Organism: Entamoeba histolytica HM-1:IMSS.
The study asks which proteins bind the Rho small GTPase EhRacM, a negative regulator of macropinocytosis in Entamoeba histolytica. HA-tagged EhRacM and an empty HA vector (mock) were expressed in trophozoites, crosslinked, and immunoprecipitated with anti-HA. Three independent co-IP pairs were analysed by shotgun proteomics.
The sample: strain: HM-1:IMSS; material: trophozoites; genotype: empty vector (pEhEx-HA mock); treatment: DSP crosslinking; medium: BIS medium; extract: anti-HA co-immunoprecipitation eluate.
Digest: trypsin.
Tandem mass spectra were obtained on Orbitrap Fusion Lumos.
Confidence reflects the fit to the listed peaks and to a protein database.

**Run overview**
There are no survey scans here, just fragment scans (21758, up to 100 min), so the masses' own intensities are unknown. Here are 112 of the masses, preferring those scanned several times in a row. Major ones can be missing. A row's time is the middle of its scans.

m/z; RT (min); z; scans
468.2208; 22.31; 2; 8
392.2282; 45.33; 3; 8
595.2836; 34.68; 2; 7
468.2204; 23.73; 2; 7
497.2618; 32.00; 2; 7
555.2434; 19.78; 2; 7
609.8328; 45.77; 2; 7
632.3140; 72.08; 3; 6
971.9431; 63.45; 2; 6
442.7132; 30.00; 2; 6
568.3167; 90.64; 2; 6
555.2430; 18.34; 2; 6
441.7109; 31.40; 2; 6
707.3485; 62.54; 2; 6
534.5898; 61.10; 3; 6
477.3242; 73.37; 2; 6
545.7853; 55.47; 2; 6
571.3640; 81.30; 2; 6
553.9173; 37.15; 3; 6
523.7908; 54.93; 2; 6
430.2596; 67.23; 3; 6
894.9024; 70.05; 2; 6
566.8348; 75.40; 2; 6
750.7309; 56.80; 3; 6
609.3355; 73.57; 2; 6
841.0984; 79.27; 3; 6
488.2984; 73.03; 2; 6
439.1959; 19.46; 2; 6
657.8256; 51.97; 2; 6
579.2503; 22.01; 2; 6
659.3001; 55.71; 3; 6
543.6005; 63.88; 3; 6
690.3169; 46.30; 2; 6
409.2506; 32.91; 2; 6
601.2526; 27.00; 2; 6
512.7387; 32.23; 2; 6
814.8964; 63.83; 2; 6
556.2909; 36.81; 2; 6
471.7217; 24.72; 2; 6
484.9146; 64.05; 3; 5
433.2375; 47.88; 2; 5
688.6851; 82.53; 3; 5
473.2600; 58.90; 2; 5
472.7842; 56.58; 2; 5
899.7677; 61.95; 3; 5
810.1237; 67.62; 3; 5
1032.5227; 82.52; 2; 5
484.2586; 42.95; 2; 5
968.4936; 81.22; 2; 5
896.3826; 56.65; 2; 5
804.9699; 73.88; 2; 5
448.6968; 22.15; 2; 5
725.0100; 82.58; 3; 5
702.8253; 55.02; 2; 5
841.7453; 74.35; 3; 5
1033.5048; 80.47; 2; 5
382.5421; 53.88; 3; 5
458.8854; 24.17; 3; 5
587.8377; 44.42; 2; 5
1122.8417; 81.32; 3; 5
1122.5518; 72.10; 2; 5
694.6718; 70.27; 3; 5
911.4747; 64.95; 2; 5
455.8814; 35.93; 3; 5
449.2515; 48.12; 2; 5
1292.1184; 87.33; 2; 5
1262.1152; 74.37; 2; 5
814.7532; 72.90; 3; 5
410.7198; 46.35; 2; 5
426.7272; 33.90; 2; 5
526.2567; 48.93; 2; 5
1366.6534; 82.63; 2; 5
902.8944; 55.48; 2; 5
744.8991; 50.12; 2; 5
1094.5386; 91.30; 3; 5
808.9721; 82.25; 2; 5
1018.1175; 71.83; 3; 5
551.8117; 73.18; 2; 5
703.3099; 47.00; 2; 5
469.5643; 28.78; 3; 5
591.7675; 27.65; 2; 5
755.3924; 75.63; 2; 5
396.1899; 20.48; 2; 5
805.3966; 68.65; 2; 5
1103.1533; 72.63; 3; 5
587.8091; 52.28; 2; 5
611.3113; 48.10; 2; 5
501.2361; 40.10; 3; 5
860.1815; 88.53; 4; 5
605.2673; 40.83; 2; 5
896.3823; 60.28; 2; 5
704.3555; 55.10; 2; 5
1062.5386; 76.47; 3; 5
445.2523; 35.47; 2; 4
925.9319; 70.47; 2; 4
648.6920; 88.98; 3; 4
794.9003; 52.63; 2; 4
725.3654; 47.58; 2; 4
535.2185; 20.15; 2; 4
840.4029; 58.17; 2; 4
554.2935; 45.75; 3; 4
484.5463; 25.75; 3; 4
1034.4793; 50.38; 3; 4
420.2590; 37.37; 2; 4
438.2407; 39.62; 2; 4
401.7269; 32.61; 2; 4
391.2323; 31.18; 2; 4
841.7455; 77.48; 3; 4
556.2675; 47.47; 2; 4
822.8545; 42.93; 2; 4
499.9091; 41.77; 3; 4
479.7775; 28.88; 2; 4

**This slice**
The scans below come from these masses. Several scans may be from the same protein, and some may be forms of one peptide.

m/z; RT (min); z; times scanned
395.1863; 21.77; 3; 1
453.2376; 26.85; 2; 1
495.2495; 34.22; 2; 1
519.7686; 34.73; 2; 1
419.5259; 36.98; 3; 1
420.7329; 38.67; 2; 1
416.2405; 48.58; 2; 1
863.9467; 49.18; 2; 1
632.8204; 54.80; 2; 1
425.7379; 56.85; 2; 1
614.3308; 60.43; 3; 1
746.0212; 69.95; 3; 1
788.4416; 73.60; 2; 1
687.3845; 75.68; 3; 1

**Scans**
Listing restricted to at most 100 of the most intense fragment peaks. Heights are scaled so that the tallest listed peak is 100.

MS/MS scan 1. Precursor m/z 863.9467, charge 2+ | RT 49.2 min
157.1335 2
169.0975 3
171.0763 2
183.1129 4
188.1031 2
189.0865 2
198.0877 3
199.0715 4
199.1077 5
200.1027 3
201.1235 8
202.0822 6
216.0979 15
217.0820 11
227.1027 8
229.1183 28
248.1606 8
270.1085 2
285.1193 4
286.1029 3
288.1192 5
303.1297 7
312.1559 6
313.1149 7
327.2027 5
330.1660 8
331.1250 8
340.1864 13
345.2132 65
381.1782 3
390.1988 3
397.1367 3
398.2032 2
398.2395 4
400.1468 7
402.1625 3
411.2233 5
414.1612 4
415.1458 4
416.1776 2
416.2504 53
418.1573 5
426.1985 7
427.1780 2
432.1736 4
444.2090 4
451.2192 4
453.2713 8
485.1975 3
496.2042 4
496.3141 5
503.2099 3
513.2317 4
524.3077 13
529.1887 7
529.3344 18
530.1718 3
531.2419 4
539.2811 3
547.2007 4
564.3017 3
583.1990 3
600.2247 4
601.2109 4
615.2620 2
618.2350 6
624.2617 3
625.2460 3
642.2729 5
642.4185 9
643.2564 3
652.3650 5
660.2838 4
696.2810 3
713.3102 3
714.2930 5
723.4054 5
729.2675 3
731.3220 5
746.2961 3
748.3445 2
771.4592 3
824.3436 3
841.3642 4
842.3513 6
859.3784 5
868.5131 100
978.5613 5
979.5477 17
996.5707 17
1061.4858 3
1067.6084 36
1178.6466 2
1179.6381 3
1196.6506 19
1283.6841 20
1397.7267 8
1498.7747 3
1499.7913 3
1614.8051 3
Likeliest peptide: IDTNSEAQPEIIAPTK - confident
From: Guanine nucleotide-binding protein subunit beta 2-like 1, putative (EHI_171280, C4M6P6)
Peak labels:
mz,ion
248.1606,y2
345.2132,y3
416.2504,y4
529.3344,y5
642.4185,y6
771.4592,y7
868.5131,y8
996.5707,y9
1067.6084,y10
1196.6506,y11
1283.6841,y12
1397.7267,y13
1498.7747,y14
229.1183,b2
330.1660,b3
444.2090,b4
531.2419,b5
660.2838,b6
731.3220,b7
859.3784,b8
327.2027,y3-H2O
398.2395,y4-H2O
978.5613,y9-H2O
979.5477,y9-NH3
1178.6466,y11-H2O
312.1559,b3-H2O
426.1985,b4-H2O
427.1780,b4-NH3
513.2317,b5-H2O
642.2729,b6-H2O
643.2564,b6-NH3
713.3102,b7-H2O
714.2930,b7-NH3
841.3642,b8-H2O
842.3513,b8-NH3
201.1235,a2
169.0975,AP internal
188.1031,TN-CO internal
189.0865,DT-CO internal
198.0877,TN-H2O internal
199.0715,DT-H2O internal
199.1077,PT internal
200.1027,AQ internal
202.0822,NS internal
216.0979,TN internal
217.0820,DT internal
227.1027,PE internal
270.1085,SEA-H2O internal
285.1193,TNS-H2O internal
288.1192,SEA internal
303.1297,TNS internal
313.1149,DTN-H2O internal
331.1250,DTN internal
340.1864,PEI internal
402.1625,NSEA internal
416.1776,SEAQ internal
418.1573,DTNS internal
432.1736,TNSE internal
453.2713,PEII internal
524.3077,PEIIA internal

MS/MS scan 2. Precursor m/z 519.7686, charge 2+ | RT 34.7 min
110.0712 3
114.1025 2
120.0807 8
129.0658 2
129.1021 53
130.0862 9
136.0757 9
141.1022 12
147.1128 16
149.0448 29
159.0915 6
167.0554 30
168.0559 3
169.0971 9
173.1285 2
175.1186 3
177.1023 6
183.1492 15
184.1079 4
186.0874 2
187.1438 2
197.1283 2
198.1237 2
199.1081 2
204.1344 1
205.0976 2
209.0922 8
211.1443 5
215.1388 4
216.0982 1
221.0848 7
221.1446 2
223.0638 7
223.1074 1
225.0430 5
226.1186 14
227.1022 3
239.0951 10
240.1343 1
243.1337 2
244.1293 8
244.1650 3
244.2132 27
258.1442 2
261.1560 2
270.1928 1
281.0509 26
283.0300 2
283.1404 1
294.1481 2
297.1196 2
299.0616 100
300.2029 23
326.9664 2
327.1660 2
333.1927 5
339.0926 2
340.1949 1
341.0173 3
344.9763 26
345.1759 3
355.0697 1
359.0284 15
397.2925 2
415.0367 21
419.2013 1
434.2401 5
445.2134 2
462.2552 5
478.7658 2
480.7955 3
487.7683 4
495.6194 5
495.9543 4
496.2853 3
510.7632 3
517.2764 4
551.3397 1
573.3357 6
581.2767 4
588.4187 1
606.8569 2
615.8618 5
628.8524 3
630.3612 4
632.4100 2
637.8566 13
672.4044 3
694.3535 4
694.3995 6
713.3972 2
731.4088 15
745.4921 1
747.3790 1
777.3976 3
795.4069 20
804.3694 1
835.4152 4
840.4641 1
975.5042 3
Likeliest peptide: DKTLM(ox)TWK - confident
From: Guanine nucleotide-binding protein subunit beta 2-like 1, putative (EHI_171280, C4M6P6)
Peak labels:
mz,ion
147.1128,y1
333.1927,y2
434.2401,y3
581.2767,y4
694.3535,y5
795.4069,y6
462.2552,y7++
244.1293,b2
345.1759,b3
129.1021,y1-H2O
130.0862,y1-NH3
517.2764,y4-CH4SO
630.3612,y5-CH4SO
731.4088,y6-CH4SO
777.3976,y6-H2O
226.1186,b2-H2O
227.1022,b2-NH3
327.1660,b3-H2O
294.1481,b5-H2O++
487.7683,precursor-CH4SO++
510.7632,precursor-H2O++
159.0915,Imm-W

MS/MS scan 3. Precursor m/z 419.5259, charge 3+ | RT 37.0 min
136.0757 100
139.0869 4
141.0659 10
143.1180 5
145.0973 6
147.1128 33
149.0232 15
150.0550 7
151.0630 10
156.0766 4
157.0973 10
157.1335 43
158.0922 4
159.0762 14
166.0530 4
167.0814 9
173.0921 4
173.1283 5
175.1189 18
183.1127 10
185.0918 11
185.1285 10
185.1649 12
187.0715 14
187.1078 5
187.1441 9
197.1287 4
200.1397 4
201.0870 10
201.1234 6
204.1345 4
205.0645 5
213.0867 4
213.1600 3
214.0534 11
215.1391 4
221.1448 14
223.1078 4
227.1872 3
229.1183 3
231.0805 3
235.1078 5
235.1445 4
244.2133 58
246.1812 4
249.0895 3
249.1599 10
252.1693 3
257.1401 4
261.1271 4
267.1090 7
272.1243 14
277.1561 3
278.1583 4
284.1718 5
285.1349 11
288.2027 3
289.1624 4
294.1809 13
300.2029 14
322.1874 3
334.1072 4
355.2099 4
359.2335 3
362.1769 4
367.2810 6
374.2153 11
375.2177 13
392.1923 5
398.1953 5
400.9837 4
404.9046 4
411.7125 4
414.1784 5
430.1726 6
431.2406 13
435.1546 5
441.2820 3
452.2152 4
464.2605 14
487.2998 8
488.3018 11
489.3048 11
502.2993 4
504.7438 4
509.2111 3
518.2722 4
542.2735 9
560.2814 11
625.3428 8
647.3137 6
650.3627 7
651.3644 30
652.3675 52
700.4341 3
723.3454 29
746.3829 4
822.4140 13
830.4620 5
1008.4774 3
Likeliest peptide: TM(ox)GEVYEHFK - confident
From: RBR-type E3 ubiquitin transferase (EHI_096780, C4LWI8)
Peak labels:
mz,ion
147.1128,y1
294.1809,y2
431.2406,y3
560.2814,y4
723.3454,y5
362.1769,y5++
822.4140,y6
411.7125,y6++
1008.4774,y8
504.7438,y8++
249.0895,b2
435.1546,b4
277.1561,y2-NH3
542.2735,y4-H2O
185.0918,b2-CH4SO
231.0805,b2-H2O
398.1953,precursor-CH4SO+++
334.1072,M(ox)GE internal
414.1784,EHF internal
430.1726,YEH internal
136.0757,Imm-Y

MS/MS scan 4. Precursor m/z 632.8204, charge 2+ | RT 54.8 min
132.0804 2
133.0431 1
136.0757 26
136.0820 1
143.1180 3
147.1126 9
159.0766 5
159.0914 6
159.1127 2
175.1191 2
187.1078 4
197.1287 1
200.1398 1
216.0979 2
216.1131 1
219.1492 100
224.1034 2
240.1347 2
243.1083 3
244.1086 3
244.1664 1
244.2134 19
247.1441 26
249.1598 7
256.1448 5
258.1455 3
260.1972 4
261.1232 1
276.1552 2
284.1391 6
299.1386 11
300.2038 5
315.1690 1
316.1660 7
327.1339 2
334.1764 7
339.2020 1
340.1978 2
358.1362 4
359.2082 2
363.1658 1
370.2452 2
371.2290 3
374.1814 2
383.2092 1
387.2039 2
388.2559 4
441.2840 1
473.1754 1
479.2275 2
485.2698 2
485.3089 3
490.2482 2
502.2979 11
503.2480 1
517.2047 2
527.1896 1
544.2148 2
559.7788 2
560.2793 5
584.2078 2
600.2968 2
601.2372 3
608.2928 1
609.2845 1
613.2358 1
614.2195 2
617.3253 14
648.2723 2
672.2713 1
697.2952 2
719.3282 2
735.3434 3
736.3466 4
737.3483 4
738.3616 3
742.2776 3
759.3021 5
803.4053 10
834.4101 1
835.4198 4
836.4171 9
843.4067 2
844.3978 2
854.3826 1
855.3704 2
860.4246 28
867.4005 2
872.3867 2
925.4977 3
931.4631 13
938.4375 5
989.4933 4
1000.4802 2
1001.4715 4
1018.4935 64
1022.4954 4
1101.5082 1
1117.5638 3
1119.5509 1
Likeliest peptide: FVSAGWDNQIK - confident
From: Guanine nucleotide-binding protein subunit beta 2-like 1, putative (EHI_171280, C4M6P6)
Peak labels:
mz,ion
147.1126,y1
260.1972,y2
388.2559,y3
502.2979,y4
617.3253,y5
803.4053,y6
860.4246,y7
931.4631,y8
1018.4935,y9
1117.5638,y10
247.1441,b2
334.1764,b3
370.2452,y3-H2O
371.2290,y3-NH3
485.2698,y4-NH3
600.2968,y5-NH3
843.4067,y7-NH3
1000.4802,y9-H2O
1001.4715,y9-NH3
316.1660,b3-H2O
387.2039,b4-H2O
1101.5082,b10-NH3
219.1492,a2
159.0766,SA internal
159.1127,VS-CO internal
187.1078,VS internal
216.0979,SAG internal
216.1131,GW-CO internal
240.1347,VSA-H2O internal
243.1083,NQ internal
244.1086,GW internal
258.1455,VSA internal
315.1690,VSAG internal
358.1362,DNQ internal
473.1754,GWDN internal
544.2148,WDNQ internal
159.0914,Imm-W

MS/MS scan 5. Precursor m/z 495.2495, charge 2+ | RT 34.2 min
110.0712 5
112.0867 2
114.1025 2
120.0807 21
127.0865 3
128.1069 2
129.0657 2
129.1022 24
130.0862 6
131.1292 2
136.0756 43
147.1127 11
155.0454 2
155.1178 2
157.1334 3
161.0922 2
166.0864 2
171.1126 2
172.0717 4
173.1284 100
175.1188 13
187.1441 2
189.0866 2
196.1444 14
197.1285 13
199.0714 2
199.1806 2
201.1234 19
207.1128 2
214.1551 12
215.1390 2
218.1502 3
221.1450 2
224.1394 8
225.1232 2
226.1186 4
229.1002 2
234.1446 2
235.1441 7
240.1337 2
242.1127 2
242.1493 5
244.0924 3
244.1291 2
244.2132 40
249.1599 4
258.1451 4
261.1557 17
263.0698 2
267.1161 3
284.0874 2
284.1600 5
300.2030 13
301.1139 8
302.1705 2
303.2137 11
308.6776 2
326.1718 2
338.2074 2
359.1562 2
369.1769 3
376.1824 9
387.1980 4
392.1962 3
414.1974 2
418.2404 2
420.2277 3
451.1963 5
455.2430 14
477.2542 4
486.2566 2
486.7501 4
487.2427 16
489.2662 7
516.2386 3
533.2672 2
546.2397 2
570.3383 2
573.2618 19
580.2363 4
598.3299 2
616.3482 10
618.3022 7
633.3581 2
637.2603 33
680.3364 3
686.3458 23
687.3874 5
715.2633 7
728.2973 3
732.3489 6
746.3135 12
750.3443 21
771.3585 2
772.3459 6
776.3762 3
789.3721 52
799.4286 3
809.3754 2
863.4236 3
Likeliest peptide: SLGNELDNK - confident
From: RBR-type E3 ubiquitin transferase (EHI_096780, C4LWI8)
Peak labels:
mz,ion
147.1127,y1
261.1557,y2
376.1824,y3
489.2662,y4
732.3489,y6
789.3721,y7
201.1234,b2
258.1451,b3
129.1022,y1-H2O
130.0862,y1-NH3
244.1291,y2-NH3
359.1562,y3-NH3
771.3585,y7-H2O
772.3459,y7-NH3
240.1337,b3-H2O
173.1284,a2
301.1139,GNE internal
414.1974,LGNE internal
Looks chimeric with: QLLGEM(ox)ER, charge 2, m/z 496.25; its peaks: y1 175.1188, b2 242.1493, y3 451.1963, y4 580.2363, y5 637.2603, y6 750.3443, y7 863.4236

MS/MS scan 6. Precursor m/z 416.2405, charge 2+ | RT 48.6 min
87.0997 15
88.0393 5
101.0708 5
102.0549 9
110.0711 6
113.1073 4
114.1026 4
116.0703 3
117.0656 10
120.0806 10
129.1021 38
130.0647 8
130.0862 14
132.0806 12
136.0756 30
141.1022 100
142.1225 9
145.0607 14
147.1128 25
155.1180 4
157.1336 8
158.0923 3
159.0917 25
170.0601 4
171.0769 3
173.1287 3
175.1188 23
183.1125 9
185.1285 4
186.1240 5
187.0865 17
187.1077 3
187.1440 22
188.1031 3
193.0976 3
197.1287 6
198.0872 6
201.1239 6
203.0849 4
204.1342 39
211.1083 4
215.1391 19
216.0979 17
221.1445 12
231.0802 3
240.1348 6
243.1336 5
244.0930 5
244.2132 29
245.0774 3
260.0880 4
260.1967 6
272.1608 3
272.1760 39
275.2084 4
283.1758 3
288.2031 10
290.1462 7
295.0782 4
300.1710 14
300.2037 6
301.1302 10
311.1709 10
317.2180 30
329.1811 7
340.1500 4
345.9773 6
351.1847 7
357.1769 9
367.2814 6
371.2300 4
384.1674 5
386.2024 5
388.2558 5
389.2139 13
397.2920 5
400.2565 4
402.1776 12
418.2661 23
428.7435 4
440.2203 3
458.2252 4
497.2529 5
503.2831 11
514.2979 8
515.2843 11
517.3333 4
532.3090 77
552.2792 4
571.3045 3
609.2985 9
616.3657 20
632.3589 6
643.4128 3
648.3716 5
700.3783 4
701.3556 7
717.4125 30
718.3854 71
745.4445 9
Likeliest peptide: LWNTLGK - confident
From: Guanine nucleotide-binding protein subunit beta 2-like 1, putative (EHI_171280, C4M6P6)
Peak labels:
mz,ion
147.1128,y1
204.1342,y2
317.2180,y3
418.2661,y4
532.3090,y5
718.3854,y6
300.1710,b2
129.1021,y1-H2O
130.0862,y1-NH3
186.1240,y2-H2O
187.1077,y2-NH3
400.2565,y4-H2O
201.1239,y4-NH3++
514.2979,y5-H2O
515.2843,y5-NH3
700.3783,y6-H2O
701.3556,y6-NH3
351.1847,y6-NH3++
497.2529,b4-H2O
272.1760,a2
272.1608,TLG internal
311.1709,NTL-H2O internal
329.1811,NTL internal
384.1674,WNT-H2O internal
386.2024,NTLG internal
402.1776,WNT internal
159.0917,Imm-W

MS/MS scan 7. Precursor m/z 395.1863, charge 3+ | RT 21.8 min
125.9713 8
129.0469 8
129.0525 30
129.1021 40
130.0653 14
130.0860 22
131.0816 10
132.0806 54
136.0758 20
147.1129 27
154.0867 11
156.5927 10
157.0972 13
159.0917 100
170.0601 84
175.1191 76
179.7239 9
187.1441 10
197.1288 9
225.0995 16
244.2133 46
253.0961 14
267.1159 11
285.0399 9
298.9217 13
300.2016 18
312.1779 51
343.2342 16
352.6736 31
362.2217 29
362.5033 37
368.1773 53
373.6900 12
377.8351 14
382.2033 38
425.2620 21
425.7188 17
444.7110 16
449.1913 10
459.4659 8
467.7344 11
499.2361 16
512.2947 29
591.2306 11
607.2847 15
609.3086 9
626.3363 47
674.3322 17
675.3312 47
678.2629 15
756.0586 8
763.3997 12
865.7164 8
Likeliest peptide: WM(ox)SHNSLHR - confident
From: RBR-type E3 ubiquitin transferase (EHI_096780, C4LWI8)
Peak labels:
mz,ion
175.1191,y1
312.1779,y2
156.5927,y2++
425.2620,y3
512.2947,y4
626.3363,y5
763.3997,y6
382.2033,y6++
425.7188,y7++
499.2361,y8++
609.3086,y5-NH3
373.6900,y6-NH3++
159.0917,Imm-W

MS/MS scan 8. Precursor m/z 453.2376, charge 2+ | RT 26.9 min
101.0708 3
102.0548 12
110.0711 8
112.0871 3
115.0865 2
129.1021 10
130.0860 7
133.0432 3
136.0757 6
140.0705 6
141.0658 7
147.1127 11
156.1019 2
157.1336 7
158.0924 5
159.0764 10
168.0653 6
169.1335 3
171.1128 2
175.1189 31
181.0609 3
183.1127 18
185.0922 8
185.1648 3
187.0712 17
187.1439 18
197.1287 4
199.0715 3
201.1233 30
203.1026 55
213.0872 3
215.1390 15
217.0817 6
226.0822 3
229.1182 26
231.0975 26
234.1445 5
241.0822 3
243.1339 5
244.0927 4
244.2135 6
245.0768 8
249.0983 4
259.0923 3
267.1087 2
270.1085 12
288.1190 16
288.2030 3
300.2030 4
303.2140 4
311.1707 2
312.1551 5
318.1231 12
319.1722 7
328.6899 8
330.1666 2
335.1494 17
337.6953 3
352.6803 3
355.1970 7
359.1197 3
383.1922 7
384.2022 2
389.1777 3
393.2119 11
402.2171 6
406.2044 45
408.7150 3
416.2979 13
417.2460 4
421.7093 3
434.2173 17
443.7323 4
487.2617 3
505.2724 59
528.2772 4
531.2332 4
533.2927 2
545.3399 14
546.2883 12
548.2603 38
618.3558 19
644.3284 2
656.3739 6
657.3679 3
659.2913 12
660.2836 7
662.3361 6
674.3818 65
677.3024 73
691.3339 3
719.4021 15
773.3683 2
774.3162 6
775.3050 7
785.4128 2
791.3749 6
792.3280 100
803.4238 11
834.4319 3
Likeliest peptide: ADTLVSGSR - confident
From: Guanine nucleotide-binding protein subunit beta 2-like 1, putative (EHI_171280, C4M6P6)
Peak labels:
mz,ion
175.1189,y1
319.1722,y3
406.2044,y4
505.2724,y5
618.3558,y6
719.4021,y7
834.4319,y8
187.0712,b2
288.1190,b3
644.3284,b7
158.0924,y1-NH3
389.1777,y4-NH3
487.2617,y5-H2O
408.7150,y8-H2O++
270.1085,b3-H2O
383.1922,b4-H2O
159.0764,a2
312.1551,DTL-H2O internal
330.1666,DTL internal
112.0871,Imm-R-NH3

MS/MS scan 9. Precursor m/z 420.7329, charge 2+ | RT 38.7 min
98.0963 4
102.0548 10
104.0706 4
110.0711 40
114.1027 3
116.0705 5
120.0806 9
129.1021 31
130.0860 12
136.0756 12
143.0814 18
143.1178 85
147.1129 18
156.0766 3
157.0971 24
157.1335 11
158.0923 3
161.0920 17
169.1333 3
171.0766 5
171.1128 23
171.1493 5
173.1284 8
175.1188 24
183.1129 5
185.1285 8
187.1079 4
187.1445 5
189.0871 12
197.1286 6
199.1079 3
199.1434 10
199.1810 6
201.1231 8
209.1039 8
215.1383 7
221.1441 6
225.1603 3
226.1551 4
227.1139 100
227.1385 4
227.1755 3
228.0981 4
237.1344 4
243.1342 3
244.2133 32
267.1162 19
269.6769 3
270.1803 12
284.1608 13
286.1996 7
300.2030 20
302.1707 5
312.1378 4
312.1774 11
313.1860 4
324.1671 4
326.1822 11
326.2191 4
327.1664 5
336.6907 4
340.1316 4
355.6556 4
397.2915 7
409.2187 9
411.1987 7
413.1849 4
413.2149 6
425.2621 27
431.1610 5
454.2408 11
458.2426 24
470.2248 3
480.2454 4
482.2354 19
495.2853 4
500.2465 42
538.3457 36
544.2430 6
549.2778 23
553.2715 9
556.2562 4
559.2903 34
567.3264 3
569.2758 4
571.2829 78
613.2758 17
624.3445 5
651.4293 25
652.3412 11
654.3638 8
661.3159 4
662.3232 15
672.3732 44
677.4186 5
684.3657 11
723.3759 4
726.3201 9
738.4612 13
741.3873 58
Likeliest peptide: VGIASSVHA - confident
From: Guanine nucleotide-binding protein subunit beta 2-like 1, putative (EHI_171280, C4M6P6)
Peak labels:
mz,ion
227.1139,y2
326.1822,y3
413.2149,y4
500.2465,y5
571.2829,y6
684.3657,y7
741.3873,y8
157.0971,b2
270.1803,b3
209.1039,y2-H2O
482.2354,y5-H2O
553.2715,y6-H2O
723.3759,y8-H2O
129.1021,a2
324.1671,SVH internal
411.1987,SSVH internal
110.0711,Imm-H
Looks chimeric with: TSLLLHR, charge 2, m/z 420.26; its peaks: y1 175.1188, b2 189.0871, b3 302.1707, y2 312.1774, y3 425.2621, y4 538.3457, y5 651.4293, y6 738.4612

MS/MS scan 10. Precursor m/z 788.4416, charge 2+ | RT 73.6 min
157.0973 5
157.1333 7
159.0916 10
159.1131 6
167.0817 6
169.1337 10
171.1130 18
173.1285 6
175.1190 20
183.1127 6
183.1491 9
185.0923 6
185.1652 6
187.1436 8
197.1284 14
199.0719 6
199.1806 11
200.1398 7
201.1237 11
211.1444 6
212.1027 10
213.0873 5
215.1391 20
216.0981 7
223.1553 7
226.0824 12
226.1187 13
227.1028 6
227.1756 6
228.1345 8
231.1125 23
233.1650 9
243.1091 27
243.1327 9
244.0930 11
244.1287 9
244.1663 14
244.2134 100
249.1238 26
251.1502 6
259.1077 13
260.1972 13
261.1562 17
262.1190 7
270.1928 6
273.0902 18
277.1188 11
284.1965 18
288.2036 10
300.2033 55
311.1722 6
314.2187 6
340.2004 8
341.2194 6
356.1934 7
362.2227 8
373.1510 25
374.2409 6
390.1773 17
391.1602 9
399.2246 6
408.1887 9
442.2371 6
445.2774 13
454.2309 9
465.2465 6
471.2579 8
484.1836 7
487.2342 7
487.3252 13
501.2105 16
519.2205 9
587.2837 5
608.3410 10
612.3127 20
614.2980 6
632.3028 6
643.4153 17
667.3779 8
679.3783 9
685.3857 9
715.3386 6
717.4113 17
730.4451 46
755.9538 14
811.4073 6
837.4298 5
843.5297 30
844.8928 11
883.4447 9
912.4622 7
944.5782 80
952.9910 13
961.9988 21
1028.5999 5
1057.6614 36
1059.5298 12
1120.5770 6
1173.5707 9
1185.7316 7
Likeliest peptide: EFNQLTISGVNLIK - confident
From: Uncharacterized protein (EHI_182860, C4LV65)
Peak labels:
mz,ion
260.1972,y2
487.3252,y4
643.4153,y6
730.4451,y7
843.5297,y8
944.5782,y9
1057.6614,y10
1185.7316,y11
277.1188,b2
391.1602,b3
519.2205,b4
632.3028,b5
259.1077,b2-H2O
373.1510,b3-H2O
501.2105,b4-H2O
614.2980,b5-H2O
715.3386,b6-H2O
249.1238,a2
226.1187,SGV-H2O internal
244.1287,SGV internal
341.2194,NLI internal
356.1934,NQL internal
390.1773,FNQ internal

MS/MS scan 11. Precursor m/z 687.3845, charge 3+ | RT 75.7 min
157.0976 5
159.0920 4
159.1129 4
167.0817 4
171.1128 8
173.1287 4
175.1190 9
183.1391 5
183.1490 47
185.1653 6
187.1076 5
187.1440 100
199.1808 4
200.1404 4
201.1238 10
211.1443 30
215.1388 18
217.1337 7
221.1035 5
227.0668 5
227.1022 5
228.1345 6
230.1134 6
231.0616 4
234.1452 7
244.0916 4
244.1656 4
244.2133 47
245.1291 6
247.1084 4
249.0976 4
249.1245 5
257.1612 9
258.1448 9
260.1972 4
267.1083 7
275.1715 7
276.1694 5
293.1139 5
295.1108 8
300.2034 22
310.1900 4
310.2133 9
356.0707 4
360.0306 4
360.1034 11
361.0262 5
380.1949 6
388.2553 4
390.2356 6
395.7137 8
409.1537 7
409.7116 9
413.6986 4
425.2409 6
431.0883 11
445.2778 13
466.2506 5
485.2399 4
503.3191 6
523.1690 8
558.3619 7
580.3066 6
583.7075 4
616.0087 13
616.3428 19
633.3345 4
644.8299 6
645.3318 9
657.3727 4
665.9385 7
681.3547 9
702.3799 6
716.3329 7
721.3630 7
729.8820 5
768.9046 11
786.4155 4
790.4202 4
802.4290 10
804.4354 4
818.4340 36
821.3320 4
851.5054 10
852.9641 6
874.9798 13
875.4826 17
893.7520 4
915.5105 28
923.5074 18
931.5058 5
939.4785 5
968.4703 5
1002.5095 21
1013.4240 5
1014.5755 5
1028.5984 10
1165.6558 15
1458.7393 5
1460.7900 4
Likeliest peptide: TLPLVDQQHIIDELGLQK - confident
From: Uncharacterized protein (EHI_182860, C4LV65)
Peak labels:
mz,ion
275.1715,y2
388.2553,y3
445.2778,y4
558.3619,y5
802.4290,y7
915.5105,y8
1028.5984,y9
1165.6558,y10
768.9046,y13++
818.4340,y14++
874.9798,y15++
923.5074,y16++
616.0087,y16+++
215.1388,b2
257.1612,y2-H2O
258.1448,y2-NH3
702.3799,y12-H2O++
187.1440,a2
310.2133,PLV internal
425.2409,PLVD internal
681.3547,PLVDQQ internal
616.3428,y16+++ iso1
875.4826,y15++ iso1

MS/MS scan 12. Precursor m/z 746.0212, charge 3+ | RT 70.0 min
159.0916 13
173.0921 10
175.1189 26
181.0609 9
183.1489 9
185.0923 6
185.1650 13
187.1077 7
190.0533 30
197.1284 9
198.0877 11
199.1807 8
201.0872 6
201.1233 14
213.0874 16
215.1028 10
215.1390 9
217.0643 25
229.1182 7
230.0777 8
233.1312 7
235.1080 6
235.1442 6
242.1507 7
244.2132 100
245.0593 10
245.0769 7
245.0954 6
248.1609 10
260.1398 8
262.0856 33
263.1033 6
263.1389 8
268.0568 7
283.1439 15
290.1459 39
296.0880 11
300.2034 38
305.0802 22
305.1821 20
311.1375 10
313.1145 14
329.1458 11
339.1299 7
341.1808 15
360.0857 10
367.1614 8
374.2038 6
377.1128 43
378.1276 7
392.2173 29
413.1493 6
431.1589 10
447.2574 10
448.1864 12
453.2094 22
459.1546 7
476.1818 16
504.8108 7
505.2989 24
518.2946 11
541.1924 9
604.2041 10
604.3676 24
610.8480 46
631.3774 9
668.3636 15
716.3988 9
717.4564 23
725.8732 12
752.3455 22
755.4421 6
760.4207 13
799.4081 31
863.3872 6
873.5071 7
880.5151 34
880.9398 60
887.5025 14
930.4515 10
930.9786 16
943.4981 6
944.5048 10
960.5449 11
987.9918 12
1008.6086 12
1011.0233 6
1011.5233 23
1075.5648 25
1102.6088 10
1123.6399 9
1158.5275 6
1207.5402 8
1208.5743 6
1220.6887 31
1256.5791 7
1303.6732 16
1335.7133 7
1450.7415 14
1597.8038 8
Likeliest peptide: M(ox)NDVYFDDPDKYLVLSGTK - confident
From: RBR-type E3 ubiquitin transferase (EHI_096780, C4LWI8)
Peak labels:
mz,ion
248.1609,y2
305.1821,y3
392.2173,y4
505.2989,y5
604.3676,y6
717.4564,y7
880.5151,y8
1008.6086,y9
504.8108,y9++
1123.6399,y10
1220.6887,y11
610.8480,y11++
1335.7133,y12
668.3636,y12++
1450.7415,y13
725.8732,y13++
1597.8038,y14
799.4081,y14++
880.9398,y15++
987.9918,y17++
262.0856,b2
377.1128,b3
476.1818,b4
374.2038,y4-H2O
198.0877,b2-CH4SO
245.0593,b2-NH3
313.1145,b3-CH4SO
360.0857,b3-NH3
459.1546,b4-NH3
448.1864,a4
329.1458,NDV internal
341.1808,PDK internal
378.1276,FDD internal
541.1924,YFDD internal
716.3988,PDKYLV internal

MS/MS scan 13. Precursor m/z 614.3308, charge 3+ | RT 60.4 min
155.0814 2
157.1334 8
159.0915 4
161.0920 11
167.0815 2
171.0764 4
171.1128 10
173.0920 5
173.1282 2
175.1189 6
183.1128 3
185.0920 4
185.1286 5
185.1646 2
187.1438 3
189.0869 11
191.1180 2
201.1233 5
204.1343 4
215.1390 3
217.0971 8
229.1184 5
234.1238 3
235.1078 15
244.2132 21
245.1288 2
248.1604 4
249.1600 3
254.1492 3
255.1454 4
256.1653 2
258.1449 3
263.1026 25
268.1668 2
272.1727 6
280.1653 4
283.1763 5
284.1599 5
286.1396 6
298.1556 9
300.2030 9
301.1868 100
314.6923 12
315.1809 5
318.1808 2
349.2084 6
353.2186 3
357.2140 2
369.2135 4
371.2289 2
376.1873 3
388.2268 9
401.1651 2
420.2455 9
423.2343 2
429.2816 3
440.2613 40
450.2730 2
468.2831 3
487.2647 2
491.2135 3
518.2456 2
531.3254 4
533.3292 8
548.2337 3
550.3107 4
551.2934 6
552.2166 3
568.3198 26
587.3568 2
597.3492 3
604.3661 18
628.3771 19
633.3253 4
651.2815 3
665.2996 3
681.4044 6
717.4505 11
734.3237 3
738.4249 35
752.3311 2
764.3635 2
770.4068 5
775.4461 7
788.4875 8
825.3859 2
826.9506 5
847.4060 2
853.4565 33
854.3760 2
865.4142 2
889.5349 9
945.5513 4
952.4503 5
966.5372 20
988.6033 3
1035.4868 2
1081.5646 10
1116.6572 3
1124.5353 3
Likeliest peptide: STLN(deam)GHNGAVTALAIATTK - tentative / STLNGHN(deam)GAVTALAIATTK - tentative
The site of the modification is ambiguous.
From: Guanine nucleotide-binding protein subunit beta 2-like 1, putative (EHI_171280, C4M6P6)
Peak labels (best match):
mz,ion
248.1604,y2
349.2084,y3
420.2455,y4
533.3292,y5
604.3661,y6
717.4505,y7
788.4875,y8
889.5349,y9
988.6033,y10
1116.6572,y12
770.4068,y16++
826.9506,y17++
189.0869,b2
952.4503,b10
1124.5353,b12
171.0764,b2-H2O
284.1599,b3-H2O
1035.4868,b11-H2O
518.2456,b11-H2O++
161.0920,a2

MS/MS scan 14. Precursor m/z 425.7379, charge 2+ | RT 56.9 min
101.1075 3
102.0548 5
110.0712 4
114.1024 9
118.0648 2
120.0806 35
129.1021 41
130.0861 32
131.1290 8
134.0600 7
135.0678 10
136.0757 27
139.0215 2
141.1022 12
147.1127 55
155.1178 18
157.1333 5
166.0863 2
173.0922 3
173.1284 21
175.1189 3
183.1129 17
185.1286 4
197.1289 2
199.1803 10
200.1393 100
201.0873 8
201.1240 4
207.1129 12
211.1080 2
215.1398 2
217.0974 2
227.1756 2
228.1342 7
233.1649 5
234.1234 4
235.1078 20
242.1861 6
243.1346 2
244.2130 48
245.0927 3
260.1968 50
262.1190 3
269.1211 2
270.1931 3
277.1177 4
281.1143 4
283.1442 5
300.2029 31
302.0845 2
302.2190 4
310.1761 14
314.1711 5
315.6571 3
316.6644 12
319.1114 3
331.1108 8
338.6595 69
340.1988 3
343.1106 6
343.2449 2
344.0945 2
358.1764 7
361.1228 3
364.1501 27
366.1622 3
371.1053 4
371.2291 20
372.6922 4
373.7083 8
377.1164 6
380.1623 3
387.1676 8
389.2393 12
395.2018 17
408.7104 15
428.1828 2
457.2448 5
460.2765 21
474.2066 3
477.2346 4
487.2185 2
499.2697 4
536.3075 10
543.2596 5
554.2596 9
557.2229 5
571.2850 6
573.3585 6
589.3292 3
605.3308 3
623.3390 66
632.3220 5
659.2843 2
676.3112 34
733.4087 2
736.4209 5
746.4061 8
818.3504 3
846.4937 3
Likeliest peptide: NISFELK - confident
From: Guanine nucleotide-binding protein subunit beta 2-like 1, putative (EHI_171280, C4M6P6)
Peak labels:
mz,ion
147.1127,y1
260.1968,y2
389.2393,y3
536.3075,y4
623.3390,y5
736.4209,y6
228.1342,b2
129.1021,y1-H2O
130.0861,y1-NH3
242.1861,y2-H2O
371.2291,y3-H2O
605.3308,y5-H2O
211.1080,b2-NH3
200.1393,a2
364.1501,SFE internal
477.2346,ISFE internal
101.1075,Imm-K
102.0548,Imm-E
120.0806,Imm-F

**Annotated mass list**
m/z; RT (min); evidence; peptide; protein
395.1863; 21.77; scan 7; WM(ox)SHNSLHR; RBR-type E3 ubiquitin transferase (C4LWI8)
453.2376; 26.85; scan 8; ADTLVSGSR; Guanine nucleotide-binding protein subunit beta 2-like 1, putative (C4M6P6)
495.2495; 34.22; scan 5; SLGNELDNK; RBR-type E3 ubiquitin transferase (C4LWI8)
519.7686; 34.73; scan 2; DKTLM(ox)TWK; Guanine nucleotide-binding protein subunit beta 2-like 1, putative (C4M6P6)
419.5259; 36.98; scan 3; TM(ox)GEVYEHFK; RBR-type E3 ubiquitin transferase (C4LWI8)
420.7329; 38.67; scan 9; VGIASSVHA; Guanine nucleotide-binding protein subunit beta 2-like 1, putative (C4M6P6)
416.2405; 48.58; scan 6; LWNTLGK; Guanine nucleotide-binding protein subunit beta 2-like 1, putative (C4M6P6)
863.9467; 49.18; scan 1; IDTNSEAQPEIIAPTK; Guanine nucleotide-binding protein subunit beta 2-like 1, putative (C4M6P6)
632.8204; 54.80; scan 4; FVSAGWDNQIK; Guanine nucleotide-binding protein subunit beta 2-like 1, putative (C4M6P6)
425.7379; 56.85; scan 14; NISFELK; Guanine nucleotide-binding protein subunit beta 2-like 1, putative (C4M6P6)
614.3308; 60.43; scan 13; STLN(deam)GHNGAVTALAIATTK (site uncertain); Guanine nucleotide-binding protein subunit beta 2-like 1, putative (C4M6P6)
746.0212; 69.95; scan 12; M(ox)NDVYFDDPDKYLVLSGTK; RBR-type E3 ubiquitin transferase (C4LWI8)
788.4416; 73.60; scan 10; EFNQLTISGVNLIK; Uncharacterized protein (C4LV65)
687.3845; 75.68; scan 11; TLPLVDQQHIIDELGLQK; Uncharacterized protein (C4LV65)

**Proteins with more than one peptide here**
- Scans 1, 2, 4, 6, 8, 9, 13 and 14: 8 peptides of Guanine nucleotide-binding protein subunit beta 2-like 1, putative (EHI_171280, C4M6P6). These scans cover residues 5-63, 137-143, 171-181 and 312-320 of its 320 residues.
- Scans 3, 5, 7 and 12: 4 peptides of RBR-type E3 ubiquitin transferase (EHI_096780, C4LWI8). These scans cover residues 62-80, 301-309, 327-335 and 344-353 of its 441 residues.
- Scans 10 and 11: 2 peptides of Uncharacterized protein (EHI_182860, C4LV65). These scans cover residues 150-167 and 361-374 of its 410 residues.